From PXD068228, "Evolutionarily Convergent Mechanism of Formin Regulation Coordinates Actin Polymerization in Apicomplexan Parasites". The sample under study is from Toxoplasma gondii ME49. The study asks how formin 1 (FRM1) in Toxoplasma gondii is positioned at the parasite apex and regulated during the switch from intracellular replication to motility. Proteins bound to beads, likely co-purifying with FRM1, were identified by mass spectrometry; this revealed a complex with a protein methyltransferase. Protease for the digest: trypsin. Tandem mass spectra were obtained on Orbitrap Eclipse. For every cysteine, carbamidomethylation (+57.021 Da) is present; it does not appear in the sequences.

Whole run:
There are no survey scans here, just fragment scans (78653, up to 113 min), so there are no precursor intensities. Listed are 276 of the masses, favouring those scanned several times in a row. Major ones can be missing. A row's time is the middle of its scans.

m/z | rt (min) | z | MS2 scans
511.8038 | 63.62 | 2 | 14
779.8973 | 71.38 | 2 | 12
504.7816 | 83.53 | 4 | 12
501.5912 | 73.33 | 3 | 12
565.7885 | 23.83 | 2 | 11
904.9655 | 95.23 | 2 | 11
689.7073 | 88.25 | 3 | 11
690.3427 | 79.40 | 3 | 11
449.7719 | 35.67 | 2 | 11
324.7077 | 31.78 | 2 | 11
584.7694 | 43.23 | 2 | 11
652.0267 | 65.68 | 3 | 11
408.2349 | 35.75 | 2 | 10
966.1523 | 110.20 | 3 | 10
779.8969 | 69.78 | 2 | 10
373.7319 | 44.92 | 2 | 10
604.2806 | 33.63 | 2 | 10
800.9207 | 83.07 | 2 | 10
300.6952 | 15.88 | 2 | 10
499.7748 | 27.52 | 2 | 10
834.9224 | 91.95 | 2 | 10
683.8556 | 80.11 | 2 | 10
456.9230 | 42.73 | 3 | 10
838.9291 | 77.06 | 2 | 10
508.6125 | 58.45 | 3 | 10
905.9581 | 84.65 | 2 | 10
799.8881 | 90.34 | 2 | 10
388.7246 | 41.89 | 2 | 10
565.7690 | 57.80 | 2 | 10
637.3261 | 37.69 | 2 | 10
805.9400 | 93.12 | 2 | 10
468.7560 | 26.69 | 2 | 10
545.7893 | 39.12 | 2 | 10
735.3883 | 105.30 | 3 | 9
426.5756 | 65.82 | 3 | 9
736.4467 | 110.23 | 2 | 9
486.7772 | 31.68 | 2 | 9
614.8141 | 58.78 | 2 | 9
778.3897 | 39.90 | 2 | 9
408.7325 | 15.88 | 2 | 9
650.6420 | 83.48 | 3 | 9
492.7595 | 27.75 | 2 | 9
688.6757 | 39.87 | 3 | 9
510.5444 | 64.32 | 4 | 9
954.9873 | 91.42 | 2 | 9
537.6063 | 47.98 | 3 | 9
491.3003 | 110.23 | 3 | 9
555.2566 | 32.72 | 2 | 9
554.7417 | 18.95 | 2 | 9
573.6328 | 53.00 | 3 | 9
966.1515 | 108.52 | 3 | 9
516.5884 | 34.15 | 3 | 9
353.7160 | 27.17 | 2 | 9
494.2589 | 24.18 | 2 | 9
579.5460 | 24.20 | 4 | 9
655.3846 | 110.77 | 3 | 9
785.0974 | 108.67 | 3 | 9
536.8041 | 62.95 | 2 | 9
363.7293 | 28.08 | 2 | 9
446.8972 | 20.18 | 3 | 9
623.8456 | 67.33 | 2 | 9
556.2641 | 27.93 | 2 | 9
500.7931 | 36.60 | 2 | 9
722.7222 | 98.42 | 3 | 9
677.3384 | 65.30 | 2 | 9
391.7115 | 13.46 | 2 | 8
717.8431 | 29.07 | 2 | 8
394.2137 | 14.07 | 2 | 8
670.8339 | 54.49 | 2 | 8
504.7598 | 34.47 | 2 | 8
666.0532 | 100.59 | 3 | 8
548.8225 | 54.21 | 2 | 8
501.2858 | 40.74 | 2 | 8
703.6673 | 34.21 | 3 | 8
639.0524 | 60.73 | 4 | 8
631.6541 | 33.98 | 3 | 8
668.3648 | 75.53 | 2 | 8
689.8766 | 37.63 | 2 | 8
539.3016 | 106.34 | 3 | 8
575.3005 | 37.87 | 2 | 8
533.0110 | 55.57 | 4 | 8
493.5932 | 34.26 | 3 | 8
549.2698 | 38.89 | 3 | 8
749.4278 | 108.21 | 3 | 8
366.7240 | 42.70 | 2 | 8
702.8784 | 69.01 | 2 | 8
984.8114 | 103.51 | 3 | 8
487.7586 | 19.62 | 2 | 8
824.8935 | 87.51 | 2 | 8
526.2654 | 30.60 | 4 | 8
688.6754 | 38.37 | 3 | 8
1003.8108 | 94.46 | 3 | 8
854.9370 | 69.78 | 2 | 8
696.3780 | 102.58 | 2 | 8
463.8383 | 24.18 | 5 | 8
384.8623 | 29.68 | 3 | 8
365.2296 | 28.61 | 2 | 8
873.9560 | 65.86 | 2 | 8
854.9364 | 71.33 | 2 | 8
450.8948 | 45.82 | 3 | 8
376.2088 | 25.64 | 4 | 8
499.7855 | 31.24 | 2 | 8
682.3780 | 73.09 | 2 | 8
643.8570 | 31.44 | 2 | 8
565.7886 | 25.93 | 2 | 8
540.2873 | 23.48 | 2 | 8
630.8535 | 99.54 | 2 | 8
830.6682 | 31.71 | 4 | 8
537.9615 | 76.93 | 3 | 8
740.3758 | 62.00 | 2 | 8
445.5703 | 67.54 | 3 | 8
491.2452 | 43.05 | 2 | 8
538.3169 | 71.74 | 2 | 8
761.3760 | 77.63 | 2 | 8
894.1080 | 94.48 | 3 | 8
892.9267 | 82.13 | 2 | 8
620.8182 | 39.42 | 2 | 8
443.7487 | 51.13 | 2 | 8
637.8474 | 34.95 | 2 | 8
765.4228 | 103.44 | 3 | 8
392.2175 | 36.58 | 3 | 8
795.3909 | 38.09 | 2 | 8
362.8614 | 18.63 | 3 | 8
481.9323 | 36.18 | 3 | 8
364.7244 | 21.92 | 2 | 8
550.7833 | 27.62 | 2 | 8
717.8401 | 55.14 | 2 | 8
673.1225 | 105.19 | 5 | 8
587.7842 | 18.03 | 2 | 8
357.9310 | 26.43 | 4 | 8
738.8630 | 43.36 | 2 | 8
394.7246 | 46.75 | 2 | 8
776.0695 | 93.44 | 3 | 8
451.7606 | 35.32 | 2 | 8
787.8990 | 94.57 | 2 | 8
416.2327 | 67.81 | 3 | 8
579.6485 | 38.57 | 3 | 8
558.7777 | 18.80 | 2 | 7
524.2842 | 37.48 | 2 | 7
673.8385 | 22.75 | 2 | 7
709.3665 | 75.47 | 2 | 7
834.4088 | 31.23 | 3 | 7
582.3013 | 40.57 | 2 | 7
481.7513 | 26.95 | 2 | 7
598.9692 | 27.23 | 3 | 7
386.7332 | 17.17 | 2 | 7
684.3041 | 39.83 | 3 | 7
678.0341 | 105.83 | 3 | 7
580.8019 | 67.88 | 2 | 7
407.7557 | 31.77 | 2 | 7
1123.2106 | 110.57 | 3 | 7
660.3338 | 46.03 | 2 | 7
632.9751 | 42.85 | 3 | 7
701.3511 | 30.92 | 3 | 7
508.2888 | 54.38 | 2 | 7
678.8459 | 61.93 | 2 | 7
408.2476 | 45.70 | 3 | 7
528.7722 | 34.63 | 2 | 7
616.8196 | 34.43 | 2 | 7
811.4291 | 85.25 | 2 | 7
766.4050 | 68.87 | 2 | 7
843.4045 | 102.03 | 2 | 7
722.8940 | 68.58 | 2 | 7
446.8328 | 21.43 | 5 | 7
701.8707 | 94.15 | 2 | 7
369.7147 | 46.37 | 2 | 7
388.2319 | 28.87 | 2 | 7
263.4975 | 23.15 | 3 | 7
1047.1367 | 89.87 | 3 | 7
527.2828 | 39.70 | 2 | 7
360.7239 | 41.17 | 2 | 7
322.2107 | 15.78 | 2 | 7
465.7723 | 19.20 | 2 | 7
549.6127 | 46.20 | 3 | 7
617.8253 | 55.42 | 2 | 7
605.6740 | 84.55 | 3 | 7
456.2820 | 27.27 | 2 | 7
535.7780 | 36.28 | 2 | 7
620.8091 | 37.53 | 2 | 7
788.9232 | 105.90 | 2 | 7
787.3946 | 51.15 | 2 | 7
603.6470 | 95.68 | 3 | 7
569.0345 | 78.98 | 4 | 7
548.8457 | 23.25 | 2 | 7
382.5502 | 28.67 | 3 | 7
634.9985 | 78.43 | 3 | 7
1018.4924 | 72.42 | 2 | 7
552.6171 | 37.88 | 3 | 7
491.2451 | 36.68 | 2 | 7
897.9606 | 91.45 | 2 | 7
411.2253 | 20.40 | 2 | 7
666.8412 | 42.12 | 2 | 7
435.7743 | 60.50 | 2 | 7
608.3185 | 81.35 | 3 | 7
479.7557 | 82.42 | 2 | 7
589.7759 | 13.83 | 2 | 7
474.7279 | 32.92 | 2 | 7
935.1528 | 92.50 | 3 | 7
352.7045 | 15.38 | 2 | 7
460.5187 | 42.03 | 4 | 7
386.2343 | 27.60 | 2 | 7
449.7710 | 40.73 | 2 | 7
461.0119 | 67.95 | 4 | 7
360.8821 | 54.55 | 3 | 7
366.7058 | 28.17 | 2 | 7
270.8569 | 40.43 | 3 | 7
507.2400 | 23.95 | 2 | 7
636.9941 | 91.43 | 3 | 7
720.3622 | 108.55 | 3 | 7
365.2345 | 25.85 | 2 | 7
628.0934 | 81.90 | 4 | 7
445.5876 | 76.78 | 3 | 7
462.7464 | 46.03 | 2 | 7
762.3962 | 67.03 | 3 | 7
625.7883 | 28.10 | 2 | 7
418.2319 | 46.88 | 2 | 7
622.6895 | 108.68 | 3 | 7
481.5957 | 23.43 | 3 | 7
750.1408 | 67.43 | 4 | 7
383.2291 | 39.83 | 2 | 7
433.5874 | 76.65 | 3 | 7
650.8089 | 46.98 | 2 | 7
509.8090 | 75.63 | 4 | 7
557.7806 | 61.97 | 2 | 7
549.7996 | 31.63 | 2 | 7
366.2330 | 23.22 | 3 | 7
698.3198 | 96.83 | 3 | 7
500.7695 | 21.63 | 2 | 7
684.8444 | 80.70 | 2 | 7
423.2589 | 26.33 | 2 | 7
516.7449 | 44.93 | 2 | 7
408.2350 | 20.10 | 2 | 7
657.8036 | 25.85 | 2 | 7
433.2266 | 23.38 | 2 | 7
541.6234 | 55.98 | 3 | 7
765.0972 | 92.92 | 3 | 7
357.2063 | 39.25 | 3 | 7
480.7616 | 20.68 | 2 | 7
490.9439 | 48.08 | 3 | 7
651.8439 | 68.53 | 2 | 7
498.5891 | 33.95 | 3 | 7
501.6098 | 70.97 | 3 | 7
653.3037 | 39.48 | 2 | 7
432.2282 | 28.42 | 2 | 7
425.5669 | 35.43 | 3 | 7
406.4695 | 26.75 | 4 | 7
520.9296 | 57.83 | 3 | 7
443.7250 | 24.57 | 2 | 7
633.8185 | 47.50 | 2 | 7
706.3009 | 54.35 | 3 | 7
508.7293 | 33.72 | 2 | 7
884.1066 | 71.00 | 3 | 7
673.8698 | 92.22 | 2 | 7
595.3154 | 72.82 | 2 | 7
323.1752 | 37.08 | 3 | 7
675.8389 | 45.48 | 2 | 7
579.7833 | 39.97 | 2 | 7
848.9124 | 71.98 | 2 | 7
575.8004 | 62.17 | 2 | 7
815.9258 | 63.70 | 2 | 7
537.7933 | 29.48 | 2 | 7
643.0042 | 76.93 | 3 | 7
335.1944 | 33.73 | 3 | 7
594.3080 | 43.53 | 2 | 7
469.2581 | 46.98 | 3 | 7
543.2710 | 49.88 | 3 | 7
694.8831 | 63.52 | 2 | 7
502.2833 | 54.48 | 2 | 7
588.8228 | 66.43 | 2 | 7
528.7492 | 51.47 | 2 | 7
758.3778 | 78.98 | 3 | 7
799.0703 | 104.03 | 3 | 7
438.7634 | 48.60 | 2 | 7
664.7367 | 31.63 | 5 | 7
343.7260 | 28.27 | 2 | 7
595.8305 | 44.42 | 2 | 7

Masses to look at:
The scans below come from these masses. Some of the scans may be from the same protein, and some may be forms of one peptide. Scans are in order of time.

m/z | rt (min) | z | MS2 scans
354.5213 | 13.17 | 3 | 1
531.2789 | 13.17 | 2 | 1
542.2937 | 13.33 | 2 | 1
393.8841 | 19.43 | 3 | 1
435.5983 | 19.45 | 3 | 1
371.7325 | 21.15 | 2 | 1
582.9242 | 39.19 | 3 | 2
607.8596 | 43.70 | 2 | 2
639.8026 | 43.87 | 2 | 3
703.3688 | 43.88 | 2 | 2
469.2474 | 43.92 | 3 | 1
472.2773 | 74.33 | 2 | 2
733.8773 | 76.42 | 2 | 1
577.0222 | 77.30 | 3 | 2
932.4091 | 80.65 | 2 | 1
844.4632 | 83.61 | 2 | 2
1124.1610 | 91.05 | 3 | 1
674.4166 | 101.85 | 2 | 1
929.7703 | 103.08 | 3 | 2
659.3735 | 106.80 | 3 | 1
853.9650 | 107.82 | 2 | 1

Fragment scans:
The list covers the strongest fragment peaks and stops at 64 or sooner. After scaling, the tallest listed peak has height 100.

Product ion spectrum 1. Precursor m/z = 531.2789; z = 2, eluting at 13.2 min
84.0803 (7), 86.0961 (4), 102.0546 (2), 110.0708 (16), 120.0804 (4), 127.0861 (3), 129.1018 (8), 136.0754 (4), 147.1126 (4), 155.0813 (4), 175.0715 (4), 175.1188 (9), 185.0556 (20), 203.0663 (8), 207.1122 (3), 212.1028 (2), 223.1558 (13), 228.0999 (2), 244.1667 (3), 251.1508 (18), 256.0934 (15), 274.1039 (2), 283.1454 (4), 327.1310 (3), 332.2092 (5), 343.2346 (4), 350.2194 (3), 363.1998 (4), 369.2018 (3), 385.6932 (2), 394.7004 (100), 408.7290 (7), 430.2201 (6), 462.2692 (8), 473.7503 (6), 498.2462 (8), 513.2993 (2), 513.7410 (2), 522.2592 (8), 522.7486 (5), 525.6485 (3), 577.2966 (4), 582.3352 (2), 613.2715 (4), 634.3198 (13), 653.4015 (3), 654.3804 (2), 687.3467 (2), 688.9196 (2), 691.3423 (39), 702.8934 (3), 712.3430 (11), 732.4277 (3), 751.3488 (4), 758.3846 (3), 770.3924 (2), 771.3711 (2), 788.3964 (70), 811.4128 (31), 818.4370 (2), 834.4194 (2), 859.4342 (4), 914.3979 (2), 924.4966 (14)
Fragment annotation:
ion	m/z
y1 +R	175.1188
y3 +GH	369.2018
y4 +E	498.2462
y5 +D	613.2715
y6 +V	712.3430
y7 +V	811.4128
y8 +L	924.4966
b2 +HL	251.1508
b3 +V	350.2194
b3-H2O	332.2092
a2	223.1558
imm. L/I	86.0961
imm. E	102.0546
imm. H	110.0708
Ranking:
- HLVVDEGHR | very strong, 99%

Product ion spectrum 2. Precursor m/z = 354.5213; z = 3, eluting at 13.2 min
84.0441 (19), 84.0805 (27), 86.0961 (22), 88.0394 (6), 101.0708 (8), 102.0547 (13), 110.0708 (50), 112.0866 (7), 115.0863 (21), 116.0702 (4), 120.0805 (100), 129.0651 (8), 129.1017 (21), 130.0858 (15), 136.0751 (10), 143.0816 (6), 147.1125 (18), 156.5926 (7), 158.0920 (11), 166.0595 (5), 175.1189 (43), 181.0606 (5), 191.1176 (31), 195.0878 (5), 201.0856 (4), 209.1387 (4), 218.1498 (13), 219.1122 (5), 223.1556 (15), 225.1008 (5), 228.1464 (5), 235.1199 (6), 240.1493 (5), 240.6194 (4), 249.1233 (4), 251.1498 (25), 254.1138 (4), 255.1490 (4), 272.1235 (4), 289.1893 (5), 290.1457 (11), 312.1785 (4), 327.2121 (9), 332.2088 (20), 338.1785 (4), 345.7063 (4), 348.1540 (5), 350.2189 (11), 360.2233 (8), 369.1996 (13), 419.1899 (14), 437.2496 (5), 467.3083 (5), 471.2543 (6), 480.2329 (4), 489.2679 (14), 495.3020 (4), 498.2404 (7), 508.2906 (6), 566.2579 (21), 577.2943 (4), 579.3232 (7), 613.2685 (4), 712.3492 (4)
The same neutral mass as scan 1, at another charge and at about the same time. The peaks in common include scan 1's b2, b3, y1, y3, y4 and y5.
Fragment annotation:
ion	m/z
y1 +R	175.1189
y2 +H	312.1785
y2++	156.5926
y3 +G	369.1996
y4 +E	498.2404
y5 +D	613.2685
b2 +HL	251.1498
b3 +V	350.2189
y1-NH3	158.0920
y4-H2O	480.2329
y4-H2O++	240.6194
b3-H2O	332.2088
b6-H2O++	338.1785
a2	223.1556
imm. E-H2O	84.0441
imm. L/I	86.0961
imm. D	88.0394
imm. E	102.0547
imm. H	110.0708
imm. R-NH3	112.0866
Ranking:
- HLVVDEGHR | very strong, 99%
Further peaks fit a co-eluting peptide: AFEAAAK, charge 2, m/z 354.19; its peaks: y1 147.1125, y2 218.1498, b2 219.1122, y3 289.1893, b3 348.1540, y4 360.2233, b4 419.1899, y5 489.2679

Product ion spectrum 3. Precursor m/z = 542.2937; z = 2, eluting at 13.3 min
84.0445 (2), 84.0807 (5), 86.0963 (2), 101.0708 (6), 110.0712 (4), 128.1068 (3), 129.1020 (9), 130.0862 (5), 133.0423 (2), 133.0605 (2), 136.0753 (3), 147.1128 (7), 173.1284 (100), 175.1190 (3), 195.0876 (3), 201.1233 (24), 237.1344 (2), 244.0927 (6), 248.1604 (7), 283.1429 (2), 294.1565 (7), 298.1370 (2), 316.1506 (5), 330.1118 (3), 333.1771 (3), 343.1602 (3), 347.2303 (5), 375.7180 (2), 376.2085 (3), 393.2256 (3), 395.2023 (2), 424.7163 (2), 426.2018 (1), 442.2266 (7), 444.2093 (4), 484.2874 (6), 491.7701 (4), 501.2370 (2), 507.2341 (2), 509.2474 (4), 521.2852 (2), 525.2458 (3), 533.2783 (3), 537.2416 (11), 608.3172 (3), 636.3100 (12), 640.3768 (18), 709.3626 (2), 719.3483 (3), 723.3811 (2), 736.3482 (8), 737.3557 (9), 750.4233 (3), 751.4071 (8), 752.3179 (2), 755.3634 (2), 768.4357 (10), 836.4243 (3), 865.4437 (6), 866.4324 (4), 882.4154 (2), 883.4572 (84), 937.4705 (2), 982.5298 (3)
Fragment annotation:
ion	m/z
y1 +K	147.1128
y2 +T	248.1604
y3 +V	347.2303
y4 +H	484.2874
y6 +VG	640.3768
y7 +Q	768.4357
y8 +D	883.4572
y9 +V	982.5298
y9++	491.7701
b2 +TV	201.1233
b3 +D	316.1506
b4 +Q	444.2093
b7 +VGH	737.3557
b8 +V	836.4243
b9 +T	937.4705
y1-H2O	129.1020
y1-NH3	130.0862
y7-H2O	750.4233
y7-NH3	751.4071
y7-H2O++	375.7180
y7-NH3++	376.2085
y8-H2O	865.4437
y8-NH3	866.4324
b3-H2O	298.1370
b4-H2O	426.2018
b7-H2O	719.3483
a2	173.1284
a7	709.3626
internal GH	195.0876
internal HV	237.1344
internal DQ	244.0927
internal VGH	294.1565
internal VDQ	343.1602
internal VGHV	393.2256
internal GHVT	395.2023
internal VDQV	442.2266
imm. Q-NH3	84.0445
imm. K-NH3	84.0807
imm. Q	101.0708
imm. H	110.0712
Ranking:
- TVDQVGHVTK | very strong, 99%

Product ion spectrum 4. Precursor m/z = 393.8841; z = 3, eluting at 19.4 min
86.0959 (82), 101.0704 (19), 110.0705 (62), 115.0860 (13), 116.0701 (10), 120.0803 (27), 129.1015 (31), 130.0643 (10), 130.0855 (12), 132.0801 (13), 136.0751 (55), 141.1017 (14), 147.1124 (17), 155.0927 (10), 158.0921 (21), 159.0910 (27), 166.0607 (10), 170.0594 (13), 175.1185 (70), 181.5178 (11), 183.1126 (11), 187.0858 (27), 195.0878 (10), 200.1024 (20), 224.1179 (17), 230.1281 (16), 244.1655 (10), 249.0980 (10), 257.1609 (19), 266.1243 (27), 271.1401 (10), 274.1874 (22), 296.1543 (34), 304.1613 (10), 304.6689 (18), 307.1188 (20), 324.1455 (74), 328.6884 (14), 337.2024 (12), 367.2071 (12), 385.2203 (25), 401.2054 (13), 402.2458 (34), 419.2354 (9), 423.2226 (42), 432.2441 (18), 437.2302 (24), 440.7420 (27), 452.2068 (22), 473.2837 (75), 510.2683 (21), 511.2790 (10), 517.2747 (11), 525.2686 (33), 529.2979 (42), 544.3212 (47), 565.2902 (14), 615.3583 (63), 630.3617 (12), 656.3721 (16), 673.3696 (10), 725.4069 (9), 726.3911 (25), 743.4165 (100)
Fragment annotation:
ion	m/z
y1 +R	175.1185
y2 +V	274.1874
y3 +Q	402.2458
y4 +A	473.2837
y5 +A	544.3212
y6 +A	615.3583
y7 +Q	743.4165
y8++ +H	440.7420
b3 +LWH	437.2302
b4 +Q	565.2902
y1-NH3	158.0921
y2-NH3	257.1609
y3-NH3	385.2203
y7-NH3	726.3911
y9-NH3++	525.2686
internal QA	200.1024
internal HQ	266.1243
internal QAA	271.1401
internal WH	324.1455
internal WHQ	452.2068
imm. L/I	86.0959
imm. Q	101.0704
imm. H	110.0705
imm. W	159.0910
Ranking:
- LWHQAAAQVR | very strong, 99%

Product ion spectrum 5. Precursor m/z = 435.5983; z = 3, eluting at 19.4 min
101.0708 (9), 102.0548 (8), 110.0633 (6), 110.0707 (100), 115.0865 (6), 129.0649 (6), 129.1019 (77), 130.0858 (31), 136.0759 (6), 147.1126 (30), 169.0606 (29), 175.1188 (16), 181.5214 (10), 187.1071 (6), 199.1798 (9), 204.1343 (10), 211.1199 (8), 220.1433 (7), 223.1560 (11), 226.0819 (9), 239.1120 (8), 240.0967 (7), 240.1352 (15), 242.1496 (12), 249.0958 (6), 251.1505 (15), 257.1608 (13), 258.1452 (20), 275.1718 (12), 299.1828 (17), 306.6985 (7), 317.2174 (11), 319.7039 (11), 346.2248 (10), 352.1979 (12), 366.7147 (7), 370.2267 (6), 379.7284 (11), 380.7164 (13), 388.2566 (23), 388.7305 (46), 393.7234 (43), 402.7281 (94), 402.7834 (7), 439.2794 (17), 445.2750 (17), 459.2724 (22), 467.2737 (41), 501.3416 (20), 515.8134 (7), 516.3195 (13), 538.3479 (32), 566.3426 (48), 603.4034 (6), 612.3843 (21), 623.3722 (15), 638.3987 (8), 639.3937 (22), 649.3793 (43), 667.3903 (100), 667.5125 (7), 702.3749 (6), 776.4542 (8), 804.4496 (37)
Fragment annotation:
ion	m/z
y1 +K	147.1126
y2 +Q	275.1718
y3 +L	388.2566
y4 +I	501.3416
y5 +H	638.3987
y5++	319.7039
y6++ +T	370.2267
b3 +AAR	299.1828
b5 +PA	467.2737
b6 +V	566.3426
b7 +T	667.3903
b8 +H	804.4496
b8++	402.7281
b9++ +I	459.2724
b10++ +L	515.8134
y1-H2O	129.1019
y1-NH3	130.0858
y2-H2O	257.1608
y2-NH3	258.1452
b7-H2O	649.3793
b8-H2O++	393.7234
a2	115.0865
a5	439.2794
a6	538.3479
a7	639.3937
a8	776.4542
internal HI-CO	223.1560
internal LQ	242.1496
internal HI	251.1505
internal THI	352.1979
imm. Q	101.0708
imm. H	110.0707
Ranking:
- AARPAVTHILQK | very strong, 99%

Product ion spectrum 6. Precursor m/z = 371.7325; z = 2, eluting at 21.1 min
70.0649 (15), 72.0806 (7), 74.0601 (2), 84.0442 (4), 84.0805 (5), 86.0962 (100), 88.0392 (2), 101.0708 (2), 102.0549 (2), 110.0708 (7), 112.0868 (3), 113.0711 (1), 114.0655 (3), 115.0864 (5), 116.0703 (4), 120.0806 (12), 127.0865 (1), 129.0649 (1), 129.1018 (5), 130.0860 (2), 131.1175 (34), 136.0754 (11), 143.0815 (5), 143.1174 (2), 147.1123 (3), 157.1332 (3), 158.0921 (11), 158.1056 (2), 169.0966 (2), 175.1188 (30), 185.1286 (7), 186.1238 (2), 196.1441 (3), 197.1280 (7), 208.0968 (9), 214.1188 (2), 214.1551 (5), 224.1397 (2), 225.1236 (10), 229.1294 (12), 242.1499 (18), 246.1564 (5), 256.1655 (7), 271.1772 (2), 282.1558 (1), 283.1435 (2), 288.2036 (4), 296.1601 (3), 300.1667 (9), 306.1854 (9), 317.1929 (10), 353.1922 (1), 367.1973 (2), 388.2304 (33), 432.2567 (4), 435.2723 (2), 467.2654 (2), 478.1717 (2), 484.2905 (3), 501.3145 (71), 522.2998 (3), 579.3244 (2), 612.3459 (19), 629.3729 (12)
Fragment annotation:
ion	m/z
y1 +R	175.1188
y2 +A	246.1564
y3 +A	317.1929
y4 +A	388.2304
y5 +L	501.3145
y6 +Q	629.3729
b2 +LQ	242.1499
y1-NH3	158.0921
y2-NH3	229.1294
y3-NH3	300.1667
y5-NH3	484.2905
y6-NH3	612.3459
b2-H2O	224.1397
b2-NH3	225.1236
a2	214.1551
internal AA-CO	115.0864
internal AA	143.0815
internal LA-CO	157.1332
internal LA	185.1286
internal AAA	214.1188
internal LAA	256.1655
imm. Q-NH3	84.0442
imm. L/I	86.0962
imm. Q	101.0708
imm. R-NH3	112.0868
Ranking:
- LQLAAAR | strong, 95%

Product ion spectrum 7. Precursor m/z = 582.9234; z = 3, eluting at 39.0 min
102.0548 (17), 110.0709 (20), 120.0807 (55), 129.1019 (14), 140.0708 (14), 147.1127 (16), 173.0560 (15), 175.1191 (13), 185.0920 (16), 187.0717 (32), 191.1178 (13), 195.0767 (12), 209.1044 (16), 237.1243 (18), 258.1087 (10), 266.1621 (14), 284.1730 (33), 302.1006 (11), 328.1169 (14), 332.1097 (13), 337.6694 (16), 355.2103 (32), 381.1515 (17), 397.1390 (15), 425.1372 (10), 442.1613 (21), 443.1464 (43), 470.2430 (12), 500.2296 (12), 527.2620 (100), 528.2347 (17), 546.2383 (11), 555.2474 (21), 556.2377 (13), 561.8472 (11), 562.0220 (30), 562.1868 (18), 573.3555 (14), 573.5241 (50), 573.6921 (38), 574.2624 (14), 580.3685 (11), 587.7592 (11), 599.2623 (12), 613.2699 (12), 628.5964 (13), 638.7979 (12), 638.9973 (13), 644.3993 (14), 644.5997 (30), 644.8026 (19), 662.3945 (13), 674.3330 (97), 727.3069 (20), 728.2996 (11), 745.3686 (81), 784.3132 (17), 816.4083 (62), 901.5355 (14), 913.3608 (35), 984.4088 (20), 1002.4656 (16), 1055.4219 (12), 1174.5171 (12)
Fragment annotation:
ion	m/z
y1 +K	147.1127
y2 +H	284.1730
y3 +A	355.2103
y4 +D	470.2430
y5 +G	527.2620
y6 +F	674.3330
y6++	337.6694
y7 +A	745.3686
y8 +A	816.4083
y10 +GE	1002.4656
y12 +GD	1174.5171
y12++	587.7592
y1-H2O	129.1019
y2-H2O	266.1621
b3-NH3	328.1169
b4-H2O	442.1613
b4-NH3	443.1464
b5-H2O	555.2474
b5-NH3	556.2377
b7-H2O	727.3069
b8-H2O	784.3132
b9-H2O	913.3608
b10-H2O	984.4088
b11-H2O	1055.4219
internal GD	173.0560
internal GE	187.0717
internal AH	209.1044
internal GEA	258.1087
internal DGE	302.1006
internal TDD	332.1097
internal GDAH	381.1515
imm. E	102.0548
imm. H	110.0709
imm. F	120.0807
Ranking:
- QTDDLGDGEAAFGDAHK | very strong, 99%

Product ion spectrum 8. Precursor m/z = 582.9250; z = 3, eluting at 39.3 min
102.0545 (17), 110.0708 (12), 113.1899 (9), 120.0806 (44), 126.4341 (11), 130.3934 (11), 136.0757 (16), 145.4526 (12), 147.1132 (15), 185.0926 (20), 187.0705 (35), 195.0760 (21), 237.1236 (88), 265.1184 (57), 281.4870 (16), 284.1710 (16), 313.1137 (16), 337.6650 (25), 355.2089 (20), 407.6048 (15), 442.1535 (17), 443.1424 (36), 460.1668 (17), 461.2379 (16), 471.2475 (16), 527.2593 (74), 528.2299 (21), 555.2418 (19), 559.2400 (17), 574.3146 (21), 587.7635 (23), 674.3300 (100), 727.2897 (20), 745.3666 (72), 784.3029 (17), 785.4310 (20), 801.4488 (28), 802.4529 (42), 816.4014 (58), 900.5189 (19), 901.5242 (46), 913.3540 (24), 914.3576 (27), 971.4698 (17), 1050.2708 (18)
Same precursor as scan 7 and at about the same time. Shared peaks include scan 7's y2, y3, y5, y6, y6++, y7, y8 and y12++.
Fragment annotation:
ion	m/z
y1 +K	147.1132
y2 +H	284.1710
y3 +A	355.2089
y5 +GD	527.2593
y6 +F	674.3300
y6++	337.6650
y7 +A	745.3666
y8 +A	816.4014
y11++ +DGE	559.2400
y12++ +G	587.7635
b4	460.1668
b4-H2O	442.1535
b4-NH3	443.1424
b5-H2O	555.2418
b7-H2O	727.2897
b8-H2O	784.3029
b9-H2O	913.3540
internal GE	187.0705
imm. E	102.0545
imm. H	110.0708
imm. F	120.0806
b9-H2O isotope	914.3576
Ranking:
- QTDDLGDGEAAFGDAHK | very strong, 99%

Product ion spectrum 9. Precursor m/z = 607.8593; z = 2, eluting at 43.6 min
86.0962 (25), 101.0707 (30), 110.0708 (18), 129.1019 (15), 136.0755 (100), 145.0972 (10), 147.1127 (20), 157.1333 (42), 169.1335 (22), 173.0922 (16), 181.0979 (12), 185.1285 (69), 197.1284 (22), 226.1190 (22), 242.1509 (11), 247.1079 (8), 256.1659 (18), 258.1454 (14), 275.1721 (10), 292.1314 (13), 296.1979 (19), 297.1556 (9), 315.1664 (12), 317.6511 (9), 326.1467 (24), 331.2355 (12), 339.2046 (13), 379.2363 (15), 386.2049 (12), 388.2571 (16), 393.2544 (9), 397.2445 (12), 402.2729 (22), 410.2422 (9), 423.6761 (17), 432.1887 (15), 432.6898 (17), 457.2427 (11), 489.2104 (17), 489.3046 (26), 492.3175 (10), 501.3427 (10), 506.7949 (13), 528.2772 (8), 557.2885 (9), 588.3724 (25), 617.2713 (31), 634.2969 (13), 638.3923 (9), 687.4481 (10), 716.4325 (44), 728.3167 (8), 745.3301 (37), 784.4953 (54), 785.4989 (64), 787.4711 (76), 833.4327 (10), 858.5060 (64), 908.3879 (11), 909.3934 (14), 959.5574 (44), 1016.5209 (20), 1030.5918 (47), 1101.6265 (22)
Fragment annotation:
ion	m/z
y1 +K	147.1127
y3 +AI	331.2355
y4 +A	402.2729
y5 +V	501.3427
y7 +SQ	716.4325
y8 +A	787.4711
y9 +A	858.5060
y10 +T	959.5574
y11 +A	1030.5918
y12 +A	1101.6265
b2 +LA	185.1285
b3 +A	256.1659
y1-H2O	129.1019
y11-H2O++	506.7949
b4-H2O	339.2046
b5-H2O	410.2422
a2	157.1333
internal VAA	242.1509
internal SQV-H2O	297.1556
internal SQV	315.1664
internal ASQV	386.2049
imm. L/I	86.0962
imm. Q	101.0707
Ranking:
- LAATAASQVAAIK | very strong, 99%

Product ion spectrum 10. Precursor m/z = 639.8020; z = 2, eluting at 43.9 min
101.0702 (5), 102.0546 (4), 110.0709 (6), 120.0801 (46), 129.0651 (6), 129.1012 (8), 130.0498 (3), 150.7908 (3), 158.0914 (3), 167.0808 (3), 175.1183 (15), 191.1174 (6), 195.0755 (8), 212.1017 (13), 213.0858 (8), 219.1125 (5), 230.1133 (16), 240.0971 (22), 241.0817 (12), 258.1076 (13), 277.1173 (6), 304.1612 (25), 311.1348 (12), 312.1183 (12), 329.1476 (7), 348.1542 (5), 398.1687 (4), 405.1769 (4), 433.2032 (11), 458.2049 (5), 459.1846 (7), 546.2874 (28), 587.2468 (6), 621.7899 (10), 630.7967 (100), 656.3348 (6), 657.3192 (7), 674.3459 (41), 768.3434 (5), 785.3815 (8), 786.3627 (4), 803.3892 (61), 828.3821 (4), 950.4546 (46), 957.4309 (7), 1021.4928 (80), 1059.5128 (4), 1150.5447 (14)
Fragment annotation:
ion	m/z
y1 +R	175.1183
y2 +E	304.1612
y3 +E	433.2032
y4 +L	546.2874
y5 +Q	674.3459
y6 +E	803.3892
y7 +F	950.4546
y8 +A	1021.4928
y9 +E	1150.5447
b2 +QE	258.1076
b3 +A	329.1476
y1-NH3	158.0914
y5-H2O	656.3348
y5-NH3	657.3192
y6-H2O	785.3815
y6-NH3	786.3627
b2-H2O	240.0971
b2-NH3	241.0817
b3-H2O	311.1348
b3-NH3	312.1183
b4-H2O	458.2049
b4-NH3	459.1846
b5-H2O	587.2468
b7-H2O	828.3821
b8-H2O	957.4309
a1	101.0702
a2	230.1133
precursor-H2O++	630.7967
internal AF-CO	191.1174
internal AF	219.1125
internal FE	277.1173
internal EAF	348.1542
internal FEQ	405.1769
imm. E	102.0546
imm. F	120.0801
Ranking:
- QEAFEQLEER | very strong, 99%

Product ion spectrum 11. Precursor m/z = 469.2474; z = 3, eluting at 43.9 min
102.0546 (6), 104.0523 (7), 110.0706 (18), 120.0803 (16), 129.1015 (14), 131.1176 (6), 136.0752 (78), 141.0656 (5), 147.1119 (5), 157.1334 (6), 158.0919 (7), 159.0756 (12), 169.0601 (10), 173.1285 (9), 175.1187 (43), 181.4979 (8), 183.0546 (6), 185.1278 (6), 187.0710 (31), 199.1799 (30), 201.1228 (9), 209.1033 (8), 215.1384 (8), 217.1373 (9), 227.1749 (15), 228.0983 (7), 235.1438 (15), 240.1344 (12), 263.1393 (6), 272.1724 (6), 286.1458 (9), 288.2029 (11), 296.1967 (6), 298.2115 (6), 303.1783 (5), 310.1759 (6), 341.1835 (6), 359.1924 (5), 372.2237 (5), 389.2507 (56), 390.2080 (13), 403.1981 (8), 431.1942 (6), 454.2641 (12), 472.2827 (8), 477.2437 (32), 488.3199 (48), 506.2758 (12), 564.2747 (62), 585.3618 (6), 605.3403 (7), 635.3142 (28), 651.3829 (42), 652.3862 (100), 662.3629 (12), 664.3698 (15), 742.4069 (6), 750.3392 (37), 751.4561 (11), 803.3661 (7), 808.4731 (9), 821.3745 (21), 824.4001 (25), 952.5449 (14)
Fragment annotation:
ion	m/z
y1 +R	175.1187
y2 +Q	303.1783
y3 +S	390.2080
y4 +S	477.2437
y5 +S	564.2747
y6 +A	635.3142
y7 +D	750.3392
y8 +A	821.3745
b2 +LL	227.1749
b3 +A	298.2115
b5 +SS	472.2827
b6 +L	585.3618
y1-NH3	158.0919
y2-NH3	286.1458
y8-H2O	803.3661
b5-H2O	454.2641
a2	199.1799
internal LASS	359.1924
Ranking:
- LLASSLADASSSQR | very strong, 99%

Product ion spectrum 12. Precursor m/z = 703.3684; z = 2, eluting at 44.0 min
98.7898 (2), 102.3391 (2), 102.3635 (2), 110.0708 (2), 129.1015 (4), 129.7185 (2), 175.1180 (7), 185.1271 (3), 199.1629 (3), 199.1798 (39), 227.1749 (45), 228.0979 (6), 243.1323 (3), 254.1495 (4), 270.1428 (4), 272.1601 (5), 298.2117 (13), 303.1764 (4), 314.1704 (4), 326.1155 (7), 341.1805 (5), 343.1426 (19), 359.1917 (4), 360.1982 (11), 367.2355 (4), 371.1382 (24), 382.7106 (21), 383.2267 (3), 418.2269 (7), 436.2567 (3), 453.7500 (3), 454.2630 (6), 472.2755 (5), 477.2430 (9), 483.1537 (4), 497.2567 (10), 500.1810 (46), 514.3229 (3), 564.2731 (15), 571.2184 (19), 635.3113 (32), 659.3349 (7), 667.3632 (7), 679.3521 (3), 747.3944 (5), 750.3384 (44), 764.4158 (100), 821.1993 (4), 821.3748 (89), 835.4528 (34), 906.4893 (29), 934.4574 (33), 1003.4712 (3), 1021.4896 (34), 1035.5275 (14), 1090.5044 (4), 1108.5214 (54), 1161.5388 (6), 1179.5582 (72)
The same neutral mass as scan 11, in a different charge state and at about the same time. The peaks in common include that scan's b5, y1, y2, y4, y5, y6, y7 and y8.
Fragment annotation:
ion	m/z
y1 +R	175.1180
y2 +Q	303.1764
y4 +SS	477.2430
y5 +S	564.2731
y6 +A	635.3113
y7 +D	750.3384
y8 +A	821.3748
y9 +L	934.4574
y10 +S	1021.4896
y11 +S	1108.5214
y12 +A	1179.5582
b2 +LL	227.1749
b3 +A	298.2117
b5 +SS	472.2755
y10-H2O	1003.4712
y11-H2O	1090.5044
y12-H2O	1161.5388
b4-H2O	367.2355
b5-H2O	454.2630
a2	199.1798
internal LA	185.1271
internal LAS-H2O	254.1495
internal LAS	272.1601
internal LASS	359.1917
Ranking:
- LLASSLADASSSQR | very strong, 99%

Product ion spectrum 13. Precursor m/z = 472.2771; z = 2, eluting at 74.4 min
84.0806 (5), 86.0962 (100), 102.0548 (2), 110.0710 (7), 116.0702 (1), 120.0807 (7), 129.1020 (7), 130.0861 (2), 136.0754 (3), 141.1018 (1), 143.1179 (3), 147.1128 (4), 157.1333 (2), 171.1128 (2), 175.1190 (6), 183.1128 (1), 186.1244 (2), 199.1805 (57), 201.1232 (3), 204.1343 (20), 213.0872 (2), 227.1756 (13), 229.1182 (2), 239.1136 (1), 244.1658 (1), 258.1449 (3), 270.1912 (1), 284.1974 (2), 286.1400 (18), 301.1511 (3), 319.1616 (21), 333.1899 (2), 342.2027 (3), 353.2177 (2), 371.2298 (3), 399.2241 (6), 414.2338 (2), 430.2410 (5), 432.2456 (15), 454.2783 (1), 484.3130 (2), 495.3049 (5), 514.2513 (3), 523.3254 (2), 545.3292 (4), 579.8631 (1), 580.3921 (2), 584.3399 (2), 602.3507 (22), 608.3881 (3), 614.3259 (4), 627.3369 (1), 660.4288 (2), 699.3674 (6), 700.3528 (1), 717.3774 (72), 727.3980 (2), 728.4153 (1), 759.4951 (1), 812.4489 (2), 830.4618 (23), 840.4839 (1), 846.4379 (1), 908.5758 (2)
Fragment annotation:
ion	m/z
y1 +K	147.1128
y2 +G	204.1343
y3 +D	319.1616
y4 +L	432.2456
y5 +L	545.3292
y6 +G	602.3507
y7 +D	717.3774
y8 +L	830.4618
b2 +LL	227.1756
b3 +D	342.2027
b4 +G	399.2241
y1-H2O	129.1020
y1-NH3	130.0861
y2-H2O	186.1244
y3-H2O	301.1511
y4-H2O	414.2338
y6-H2O	584.3399
y7-H2O	699.3674
y7-NH3	700.3528
y8-H2O	812.4489
a2	199.1805
a4	371.2298
internal GL-CO	143.1179
internal GL	171.1128
internal LD-CO	201.1232
internal LD	229.1182
internal GLL	284.1974
internal LDG	286.1400
imm. K-NH3	84.0806
imm. L/I	86.0962
Ranking:
- LLDGLLDGK | very strong, 99%

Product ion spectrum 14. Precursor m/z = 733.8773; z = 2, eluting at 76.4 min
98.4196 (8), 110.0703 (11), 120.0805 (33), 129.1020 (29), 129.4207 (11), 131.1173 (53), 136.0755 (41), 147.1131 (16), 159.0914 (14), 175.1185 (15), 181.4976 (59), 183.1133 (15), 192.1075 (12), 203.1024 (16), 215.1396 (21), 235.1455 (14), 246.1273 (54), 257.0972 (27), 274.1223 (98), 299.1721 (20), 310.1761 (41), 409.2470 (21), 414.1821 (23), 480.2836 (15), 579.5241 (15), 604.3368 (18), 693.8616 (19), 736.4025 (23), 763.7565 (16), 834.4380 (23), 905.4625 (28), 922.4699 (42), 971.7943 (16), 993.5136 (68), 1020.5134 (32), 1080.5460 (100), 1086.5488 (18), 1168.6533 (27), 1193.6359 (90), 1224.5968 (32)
Fragment annotation:
ion	m/z
y1 +K	147.1131
y2 +Y	310.1761
y3 +V	409.2470
y4 +A	480.2836
y6 +QQ	736.4025
y7 +W	922.4699
y8 +A	993.5136
y9 +S	1080.5460
y10 +L	1193.6359
b2 +IC	274.1223
y1-H2O	129.1020
y7-NH3	905.4625
a2	246.1273
internal QAV	299.1721
imm. Y	136.0755
imm. W	159.0914
Ranking:
- ICLSAWQQAVYK | very strong, 99%

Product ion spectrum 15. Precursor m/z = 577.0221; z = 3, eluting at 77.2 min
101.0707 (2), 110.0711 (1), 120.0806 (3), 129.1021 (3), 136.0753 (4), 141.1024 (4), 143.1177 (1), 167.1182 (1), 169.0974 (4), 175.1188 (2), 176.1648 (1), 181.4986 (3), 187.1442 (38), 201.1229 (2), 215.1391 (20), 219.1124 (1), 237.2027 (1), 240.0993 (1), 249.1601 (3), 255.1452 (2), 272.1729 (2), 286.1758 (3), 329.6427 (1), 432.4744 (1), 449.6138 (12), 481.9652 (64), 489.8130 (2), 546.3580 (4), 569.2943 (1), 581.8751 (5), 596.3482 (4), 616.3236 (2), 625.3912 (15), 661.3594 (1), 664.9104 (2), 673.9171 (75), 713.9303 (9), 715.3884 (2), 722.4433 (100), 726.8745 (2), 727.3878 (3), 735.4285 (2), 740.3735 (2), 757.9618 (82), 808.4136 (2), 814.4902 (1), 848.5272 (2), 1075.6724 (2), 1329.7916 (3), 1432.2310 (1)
Fragment annotation:
ion	m/z
y1 +R	175.1188
y2 +P	272.1729
y5 +PQV	596.3482
y8++ +LLR	489.8130
y9++ +L	546.3580
y10++ +A	581.8751
y11++ +S	625.3912
y12++ +P	673.9171
y13++ +P	722.4433
y13+++	481.9652
y14++ +A	757.9618
b2 +TL	215.1391
b3 +A	286.1758
y2-NH3	255.1452
y6-NH3	735.4285
y12-NH3	1329.7916
y12-H2O++	664.9104
y13-NH3++	713.9303
a2	187.1442
internal AP-CO	141.1024
internal AP	169.0974
imm. Q	101.0707
Ranking:
- TLAPPSALLLRPQVPR | very strong, 99%

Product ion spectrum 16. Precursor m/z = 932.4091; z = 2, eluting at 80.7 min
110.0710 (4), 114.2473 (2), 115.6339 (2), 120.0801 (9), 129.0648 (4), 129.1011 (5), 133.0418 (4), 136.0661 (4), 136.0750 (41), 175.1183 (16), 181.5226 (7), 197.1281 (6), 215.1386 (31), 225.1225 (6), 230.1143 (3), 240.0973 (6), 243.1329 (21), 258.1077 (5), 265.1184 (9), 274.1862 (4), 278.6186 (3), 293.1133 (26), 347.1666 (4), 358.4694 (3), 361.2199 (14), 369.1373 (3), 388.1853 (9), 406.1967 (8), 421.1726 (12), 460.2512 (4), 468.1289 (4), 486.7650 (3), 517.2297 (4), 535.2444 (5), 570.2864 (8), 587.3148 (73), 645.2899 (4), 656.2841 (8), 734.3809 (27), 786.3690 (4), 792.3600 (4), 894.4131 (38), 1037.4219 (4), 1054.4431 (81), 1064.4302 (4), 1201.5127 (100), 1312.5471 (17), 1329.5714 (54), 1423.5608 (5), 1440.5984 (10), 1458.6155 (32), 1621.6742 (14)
Fragment annotation:
ion	m/z
y1 +R	175.1183
y2 +V	274.1862
y3 +S	361.2199
y5 +PE	587.3148
y6 +F	734.3809
y7 +C	894.4131
y8 +C	1054.4431
y9 +F	1201.5127
y10 +Q	1329.5714
y11 +E	1458.6155
y12 +Y	1621.6742
b2 +EL	243.1329
b3 +Y	406.1967
b4 +E	535.2444
y5-NH3	570.2864
y8-NH3	1037.4219
y10-NH3	1312.5471
y10-H2O++	656.2841
y11-H2O	1440.5984
b2-H2O	225.1225
b3-H2O	388.1853
b4-H2O	517.2297
b5-H2O	645.2899
b6-H2O	792.3600
a2	215.1386
internal EQ-CO	230.1143
internal EQ-H2O	240.0973
internal EQ	258.1077
internal YE-CO	265.1184
internal YE	293.1133
internal YEQ	421.1726
imm. F	120.0801
imm. C(cam)	133.0418
imm. Y	136.0750
Ranking:
- ELYEQFCCFPESVR | very strong, 99%

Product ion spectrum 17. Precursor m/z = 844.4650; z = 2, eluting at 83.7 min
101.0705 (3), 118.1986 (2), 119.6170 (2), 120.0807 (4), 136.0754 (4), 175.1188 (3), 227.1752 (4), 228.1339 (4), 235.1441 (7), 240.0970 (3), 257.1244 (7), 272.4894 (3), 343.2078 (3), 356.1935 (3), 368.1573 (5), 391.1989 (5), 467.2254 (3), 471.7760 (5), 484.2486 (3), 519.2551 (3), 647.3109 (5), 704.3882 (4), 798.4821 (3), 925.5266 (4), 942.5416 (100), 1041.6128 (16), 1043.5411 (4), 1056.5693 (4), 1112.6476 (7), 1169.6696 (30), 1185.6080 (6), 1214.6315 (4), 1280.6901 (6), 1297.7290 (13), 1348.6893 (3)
Fragment annotation:
ion	m/z
y1 +R	175.1188
y8	942.5416
y8++	471.7760
y9 +V	1041.6128
y10 +A	1112.6476
y11 +G	1169.6696
y12 +Q	1297.7290
b3 +YVQ	391.1989
b4 +Q	519.2551
b6 +GA	647.3109
y8-NH3	925.5266
y12-NH3	1280.6901
y13-H2O++	704.3882
a2	235.1441
internal IL	227.1752
internal VQ	228.1339
internal QQ	257.1244
internal VQQ	356.1935
imm. Q	101.0705
imm. F	120.0807
imm. Y	136.0754
Ranking:
- YVQQGAVPPAEILFR | strong, 90%

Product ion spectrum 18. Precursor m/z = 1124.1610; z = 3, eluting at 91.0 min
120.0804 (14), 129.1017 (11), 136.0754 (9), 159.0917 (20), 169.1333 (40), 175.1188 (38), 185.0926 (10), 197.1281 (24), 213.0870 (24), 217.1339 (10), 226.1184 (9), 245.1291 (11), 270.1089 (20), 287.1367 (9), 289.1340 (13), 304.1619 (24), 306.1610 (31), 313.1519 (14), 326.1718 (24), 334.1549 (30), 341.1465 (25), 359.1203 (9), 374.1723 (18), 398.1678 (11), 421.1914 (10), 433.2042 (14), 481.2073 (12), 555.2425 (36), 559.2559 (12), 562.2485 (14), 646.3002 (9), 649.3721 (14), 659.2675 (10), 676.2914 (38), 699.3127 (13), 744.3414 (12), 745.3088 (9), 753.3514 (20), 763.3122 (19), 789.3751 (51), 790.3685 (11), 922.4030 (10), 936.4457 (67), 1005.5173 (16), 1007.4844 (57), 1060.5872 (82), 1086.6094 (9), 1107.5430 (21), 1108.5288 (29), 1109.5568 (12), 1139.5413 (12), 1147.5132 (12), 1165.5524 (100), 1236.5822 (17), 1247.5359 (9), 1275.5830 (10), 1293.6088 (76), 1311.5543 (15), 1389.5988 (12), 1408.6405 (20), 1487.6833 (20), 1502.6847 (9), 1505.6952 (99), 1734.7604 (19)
Fragment annotation:
ion	m/z
y1 +R	175.1188
y2 +E	304.1619
y3 +E	433.2042
y4 +E	562.2485
y5 +N	676.2914
y6 +L	789.3751
y7 +F	936.4457
y8 +A	1007.4844
y9 +T	1108.5288
y10 +G	1165.5524
y11 +A	1236.5822
y12 +G	1293.6088
y13 +D	1408.6405
y14 +P	1505.6952
y14++	753.3514
y17 +GGD	1734.7604
b2 +WF	334.1549
b3 +S	421.1914
b5 +QP	646.3002
b7 +FE	922.4030
b11	1311.5543
y2-NH3	287.1367
y5-NH3	659.2675
y12-H2O	1275.5830
y14-H2O	1487.6833
y14-H2O++	744.3414
a2	306.1610
internal PV-CO	169.1333
internal DP-CO	185.0926
internal PV	197.1281
internal DP	213.0870
internal PF-CO	217.1339
internal QP	226.1184
internal PF	245.1291
internal GDP	270.1089
internal SQP	313.1519
internal PVE	326.1718
internal PDGA	341.1465
internal EGGD	359.1203
internal PFE	374.1723
internal PDGAG	398.1678
internal PVEGGD	555.2425
internal PFEGQ	559.2559
imm. F	120.0804
imm. W	159.0917
Ranking:
- WFSQPFEGQGM[Oxidation]PVEGGDPDGAGTAFLNEEER | very strong, 99%

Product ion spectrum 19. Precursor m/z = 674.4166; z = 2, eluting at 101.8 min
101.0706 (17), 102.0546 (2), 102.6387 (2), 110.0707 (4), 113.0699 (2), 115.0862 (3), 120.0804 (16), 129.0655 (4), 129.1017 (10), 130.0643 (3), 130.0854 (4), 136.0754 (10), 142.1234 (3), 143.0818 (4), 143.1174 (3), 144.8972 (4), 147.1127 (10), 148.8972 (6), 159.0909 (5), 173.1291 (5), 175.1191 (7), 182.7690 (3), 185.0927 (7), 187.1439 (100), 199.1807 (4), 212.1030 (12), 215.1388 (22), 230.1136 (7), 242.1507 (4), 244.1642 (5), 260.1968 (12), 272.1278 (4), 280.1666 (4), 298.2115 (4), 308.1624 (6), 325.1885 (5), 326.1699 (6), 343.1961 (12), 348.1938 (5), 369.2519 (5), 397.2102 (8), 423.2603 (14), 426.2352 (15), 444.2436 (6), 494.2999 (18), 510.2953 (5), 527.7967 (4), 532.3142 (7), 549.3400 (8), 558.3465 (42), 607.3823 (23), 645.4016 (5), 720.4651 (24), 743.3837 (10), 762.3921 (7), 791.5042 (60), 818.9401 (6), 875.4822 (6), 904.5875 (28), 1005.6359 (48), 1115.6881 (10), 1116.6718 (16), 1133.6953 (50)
Fragment annotation:
ion	m/z
y1 +K	147.1127
y2 +L	260.1968
y3 +Y	423.2603
y4 +A	494.2999
y5 +L	607.3823
y6 +L	720.4651
y7 +A	791.5042
y8 +I	904.5875
y9 +T	1005.6359
y10 +Q	1133.6953
b2 +TI	215.1388
b3 +Q	343.1961
b4 +T	444.2436
y1-H2O	129.1017
y1-NH3	130.0854
y10-H2O	1115.6881
y10-NH3	1116.6718
y10-H2O++	558.3465
b3-H2O	325.1885
b3-NH3	326.1699
b4-H2O	426.2352
a2	187.1439
internal QT-H2O	212.1030
internal QT	230.1136
internal IQ	242.1507
internal IAL	298.2115
internal LAY	348.1938
internal ALLA	369.2519
imm. Q	101.0706
imm. Y	136.0754
Ranking:
- TIQTIALLAYLK | very strong, 99%

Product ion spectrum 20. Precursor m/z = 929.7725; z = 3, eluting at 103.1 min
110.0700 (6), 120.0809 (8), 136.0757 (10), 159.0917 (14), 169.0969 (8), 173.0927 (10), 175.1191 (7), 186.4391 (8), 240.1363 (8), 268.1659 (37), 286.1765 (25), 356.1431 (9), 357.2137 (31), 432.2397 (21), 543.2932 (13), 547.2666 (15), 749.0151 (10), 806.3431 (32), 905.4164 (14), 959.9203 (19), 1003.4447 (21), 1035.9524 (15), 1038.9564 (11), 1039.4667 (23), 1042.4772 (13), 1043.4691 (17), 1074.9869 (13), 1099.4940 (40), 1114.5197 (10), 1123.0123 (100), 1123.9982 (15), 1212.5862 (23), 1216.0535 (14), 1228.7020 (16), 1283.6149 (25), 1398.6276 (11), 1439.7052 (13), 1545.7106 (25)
Fragment annotation:
ion	m/z
y1 +R	175.1191
y3 +AW	432.2397
y4 +D	547.2666
y7 +SGD	806.3431
y8 +V	905.4164
y9 +H	1042.4772
y10 +G	1099.4940
y11 +L	1212.5862
y12 +A	1283.6149
y13 +D	1398.6276
y14 +F	1545.7106
y18++	959.9203
y19++ +S	1003.4447
y20++ +A	1038.9564
y22++ +PA	1123.0123
y23++ +W	1216.0535
b2 +AT	173.0927
b3 +L	286.1765
b4 +A	357.2137
b5 +W	543.2932
b3-H2O	268.1659
internal PA	169.0969
internal PAA	240.1363
imm. H	110.0700
imm. F	120.0809
imm. W	159.0917
y20++ isotope	1039.4667
Ranking:
- ATLAWPAASGCGVFDALGHVSGDDAWR | very strong, 99%

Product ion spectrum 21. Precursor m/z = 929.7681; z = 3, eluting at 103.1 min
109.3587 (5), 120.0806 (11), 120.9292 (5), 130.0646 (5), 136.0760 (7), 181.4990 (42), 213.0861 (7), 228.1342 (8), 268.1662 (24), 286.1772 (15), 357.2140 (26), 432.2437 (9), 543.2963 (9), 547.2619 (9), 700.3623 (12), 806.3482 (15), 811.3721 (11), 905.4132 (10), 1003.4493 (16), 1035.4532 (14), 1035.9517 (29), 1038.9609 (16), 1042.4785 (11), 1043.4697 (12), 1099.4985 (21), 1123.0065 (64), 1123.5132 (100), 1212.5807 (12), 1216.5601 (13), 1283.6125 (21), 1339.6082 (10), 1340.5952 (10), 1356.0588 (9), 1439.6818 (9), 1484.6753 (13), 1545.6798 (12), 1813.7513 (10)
Same precursor as scan 20 and at about the same time. The peaks in common include that scan's y8, y9, y10, y11, y12, y19++, y20++ and y22++.
Fragment annotation:
ion	m/z
y3 +AWR	432.2437
y4 +D	547.2619
y7 +SGD	806.3482
y8 +V	905.4132
y9 +H	1042.4785
y10 +G	1099.4985
y11 +L	1212.5807
y12 +A	1283.6125
y19++	1003.4493
y20++ +A	1038.9609
y22++ +PA	1123.0065
b3 +ATL	286.1772
b4 +A	357.2140
b5 +W	543.2963
b3-H2O	268.1662
imm. F	120.0806
y22++ isotope	1123.5132
Ranking:
- ATLAWPAASGCGVFDALGHVSGDDAWR | very strong, 99%

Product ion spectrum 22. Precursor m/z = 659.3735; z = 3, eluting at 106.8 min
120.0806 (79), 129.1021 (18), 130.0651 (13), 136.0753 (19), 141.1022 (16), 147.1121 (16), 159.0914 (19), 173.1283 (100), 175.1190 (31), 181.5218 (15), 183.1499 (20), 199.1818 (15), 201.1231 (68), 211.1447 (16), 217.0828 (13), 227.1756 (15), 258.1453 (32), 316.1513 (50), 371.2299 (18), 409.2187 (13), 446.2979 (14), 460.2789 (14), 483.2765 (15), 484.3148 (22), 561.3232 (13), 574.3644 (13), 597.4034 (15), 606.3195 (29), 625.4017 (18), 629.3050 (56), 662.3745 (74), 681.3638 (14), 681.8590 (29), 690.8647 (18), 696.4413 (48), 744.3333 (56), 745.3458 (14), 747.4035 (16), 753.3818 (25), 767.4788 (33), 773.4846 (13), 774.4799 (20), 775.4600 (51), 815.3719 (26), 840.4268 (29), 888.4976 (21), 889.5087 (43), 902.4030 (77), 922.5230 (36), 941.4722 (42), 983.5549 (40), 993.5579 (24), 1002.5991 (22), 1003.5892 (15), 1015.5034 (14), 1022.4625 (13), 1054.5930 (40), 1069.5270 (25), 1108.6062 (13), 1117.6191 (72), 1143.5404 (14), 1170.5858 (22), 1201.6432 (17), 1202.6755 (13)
Fragment annotation:
ion	m/z
y1 +K	147.1121
y4 +LSV	446.2979
y5 +D	561.3232
y6 +T	662.3745
y7 +L	775.4600
y8 +F	922.5230
y9 +A	993.5579
y10 +D	1108.6062
b5	625.4017
b6 +A	696.4413
b7 +A	767.4788
b9 +TD	983.5549
b10 +A	1054.5930
b11 +F	1201.6432
y1-H2O	129.1021
b9-H2O++	483.2765
internal DLS	316.1513
imm. F	120.0806
Ranking:
- LRELLAATDAFLTDLSVK | very strong, 99%

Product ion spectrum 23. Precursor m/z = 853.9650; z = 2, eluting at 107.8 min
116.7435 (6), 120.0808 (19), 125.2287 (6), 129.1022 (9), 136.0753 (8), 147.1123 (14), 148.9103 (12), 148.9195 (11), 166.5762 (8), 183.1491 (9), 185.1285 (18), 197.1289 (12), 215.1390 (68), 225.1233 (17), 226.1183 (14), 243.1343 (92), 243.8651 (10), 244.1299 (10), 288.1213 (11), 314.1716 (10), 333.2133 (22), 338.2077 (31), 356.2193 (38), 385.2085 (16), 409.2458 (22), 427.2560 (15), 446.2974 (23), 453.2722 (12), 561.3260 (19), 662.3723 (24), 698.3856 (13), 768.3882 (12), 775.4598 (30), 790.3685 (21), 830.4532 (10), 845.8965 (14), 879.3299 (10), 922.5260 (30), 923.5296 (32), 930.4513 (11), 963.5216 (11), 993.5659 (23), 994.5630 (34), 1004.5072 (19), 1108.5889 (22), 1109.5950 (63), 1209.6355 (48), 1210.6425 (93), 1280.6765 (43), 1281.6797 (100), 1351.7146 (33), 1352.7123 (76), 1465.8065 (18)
Compared with scan 22, this peptide measures about 269.18 Da lighter. The peaks in common include scan 22's y1, y4, y5, y6, y7, y8, y9 and y10. Shifted by that mass: scan 22's b5 to 356.2193 (b3 here), b6 to 427.2560 (b4 here).
Fragment annotation:
ion	m/z
y1 +K	147.1123
y3 +SV	333.2133
y4 +L	446.2974
y5 +D	561.3260
y6 +T	662.3723
y7 +L	775.4598
y8 +F	922.5260
y9 +A	993.5659
y10 +D	1108.5889
y11 +T	1209.6355
y12 +A	1280.6765
y13 +A	1351.7146
b2 +EL	243.1343
b3 +L	356.2193
b4 +A	427.2560
y1-H2O	129.1022
b2-H2O	225.1233
b3-H2O	338.2077
b4-H2O	409.2458
a2	215.1390
internal LA	185.1285
internal AAT-H2O	226.1183
internal AAT	244.1299
internal ATD	288.1213
imm. F	120.0808
y8 isotope	923.5296
Ranking:
- ELLAATDAFLTDLSVK | very strong, 99%

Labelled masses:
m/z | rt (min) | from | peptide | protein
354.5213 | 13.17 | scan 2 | HLVVDEGHR | SWI2/SNF2 Brahma-like putative (A0A125YUI6)
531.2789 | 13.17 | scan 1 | HLVVDEGHR | SWI2/SNF2 Brahma-like putative (A0A125YUI6)
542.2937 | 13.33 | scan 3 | TVDQVGHVTK | SWI2/SNF2 Brahma-like putative (A0A125YUI6)
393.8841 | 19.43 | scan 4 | LWHQAAAQVR | SWI2/SNF2 Brahma-like putative (A0A125YUI6)
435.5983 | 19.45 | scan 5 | AARPAVTHILQK | SWI2/SNF2 Brahma-like putative (A0A125YUI6)
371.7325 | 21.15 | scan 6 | LQLAAAR | SWI2/SNF2 Brahma-like putative (A0A125YUI6)
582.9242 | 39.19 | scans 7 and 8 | QTDDLGDGEAAFGDAHK | SWI2/SNF2 Brahma-like putative (A0A125YUI6)
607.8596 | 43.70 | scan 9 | LAATAASQVAAIK | SWI2/SNF2 Brahma-like putative (A0A125YUI6)
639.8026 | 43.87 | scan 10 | QEAFEQLEER | SWI2/SNF2 Brahma-like putative (A0A125YUI6)
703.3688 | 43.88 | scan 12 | LLASSLADASSSQR | SWI2/SNF2 Brahma-like putative (A0A125YUI6)
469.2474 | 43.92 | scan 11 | LLASSLADASSSQR | SWI2/SNF2 Brahma-like putative (A0A125YUI6)
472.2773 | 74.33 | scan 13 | LLDGLLDGK | SWI2/SNF2 Brahma-like putative (A0A125YUI6)
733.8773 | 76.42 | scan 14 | ICLSAWQQAVYK | SWI2/SNF2 Brahma-like putative (A0A125YUI6)
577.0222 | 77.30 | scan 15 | TLAPPSALLLRPQVPR | SWI2/SNF2 Brahma-like putative (A0A125YUI6)
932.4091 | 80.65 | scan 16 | ELYEQFCCFPESVR | SWI2/SNF2 Brahma-like putative (A0A125YUI6)
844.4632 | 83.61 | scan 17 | YVQQGAVPPAEILFR | SWI2/SNF2 Brahma-like putative (A0A125YUI6)
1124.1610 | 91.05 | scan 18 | WFSQPFEGQGM[Oxidation]PVEGGDPDGAGTAFLNEEER | SWI2/SNF2 Brahma-like putative (A0A125YUI6)
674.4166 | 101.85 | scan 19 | TIQTIALLAYLK | SWI2/SNF2 Brahma-like putative (A0A125YUI6)
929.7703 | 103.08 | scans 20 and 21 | ATLAWPAASGCGVFDALGHVSGDDAWR | SWI2/SNF2 Brahma-like putative (A0A125YUI6)
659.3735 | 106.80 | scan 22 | LRELLAATDAFLTDLSVK | SWI2/SNF2 Brahma-like putative (A0A125YUI6)
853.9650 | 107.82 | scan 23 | ELLAATDAFLTDLSVK | SWI2/SNF2 Brahma-like putative (A0A125YUI6)

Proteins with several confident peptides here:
- Scans 1, 2, 3, 4, 5, 6, 7, 8, 9, 10, 11, 12, 13, 14, 15, 16, 17, 18, 19, 20, 21, 22 and 23: 19 peptides of SWI2/SNF2 Brahma-like putative (TGME49_320300, A0A125YUI6). These scans cover residues 160-181, 201-212, 219-228, 231-239, 242-255, 285-300, 327-340, 403-429, 479-488, 506-518, 556-573, 597-613, 722-733, 813-821, 877-907, 944-955 and 964-973 of its 1628 residues.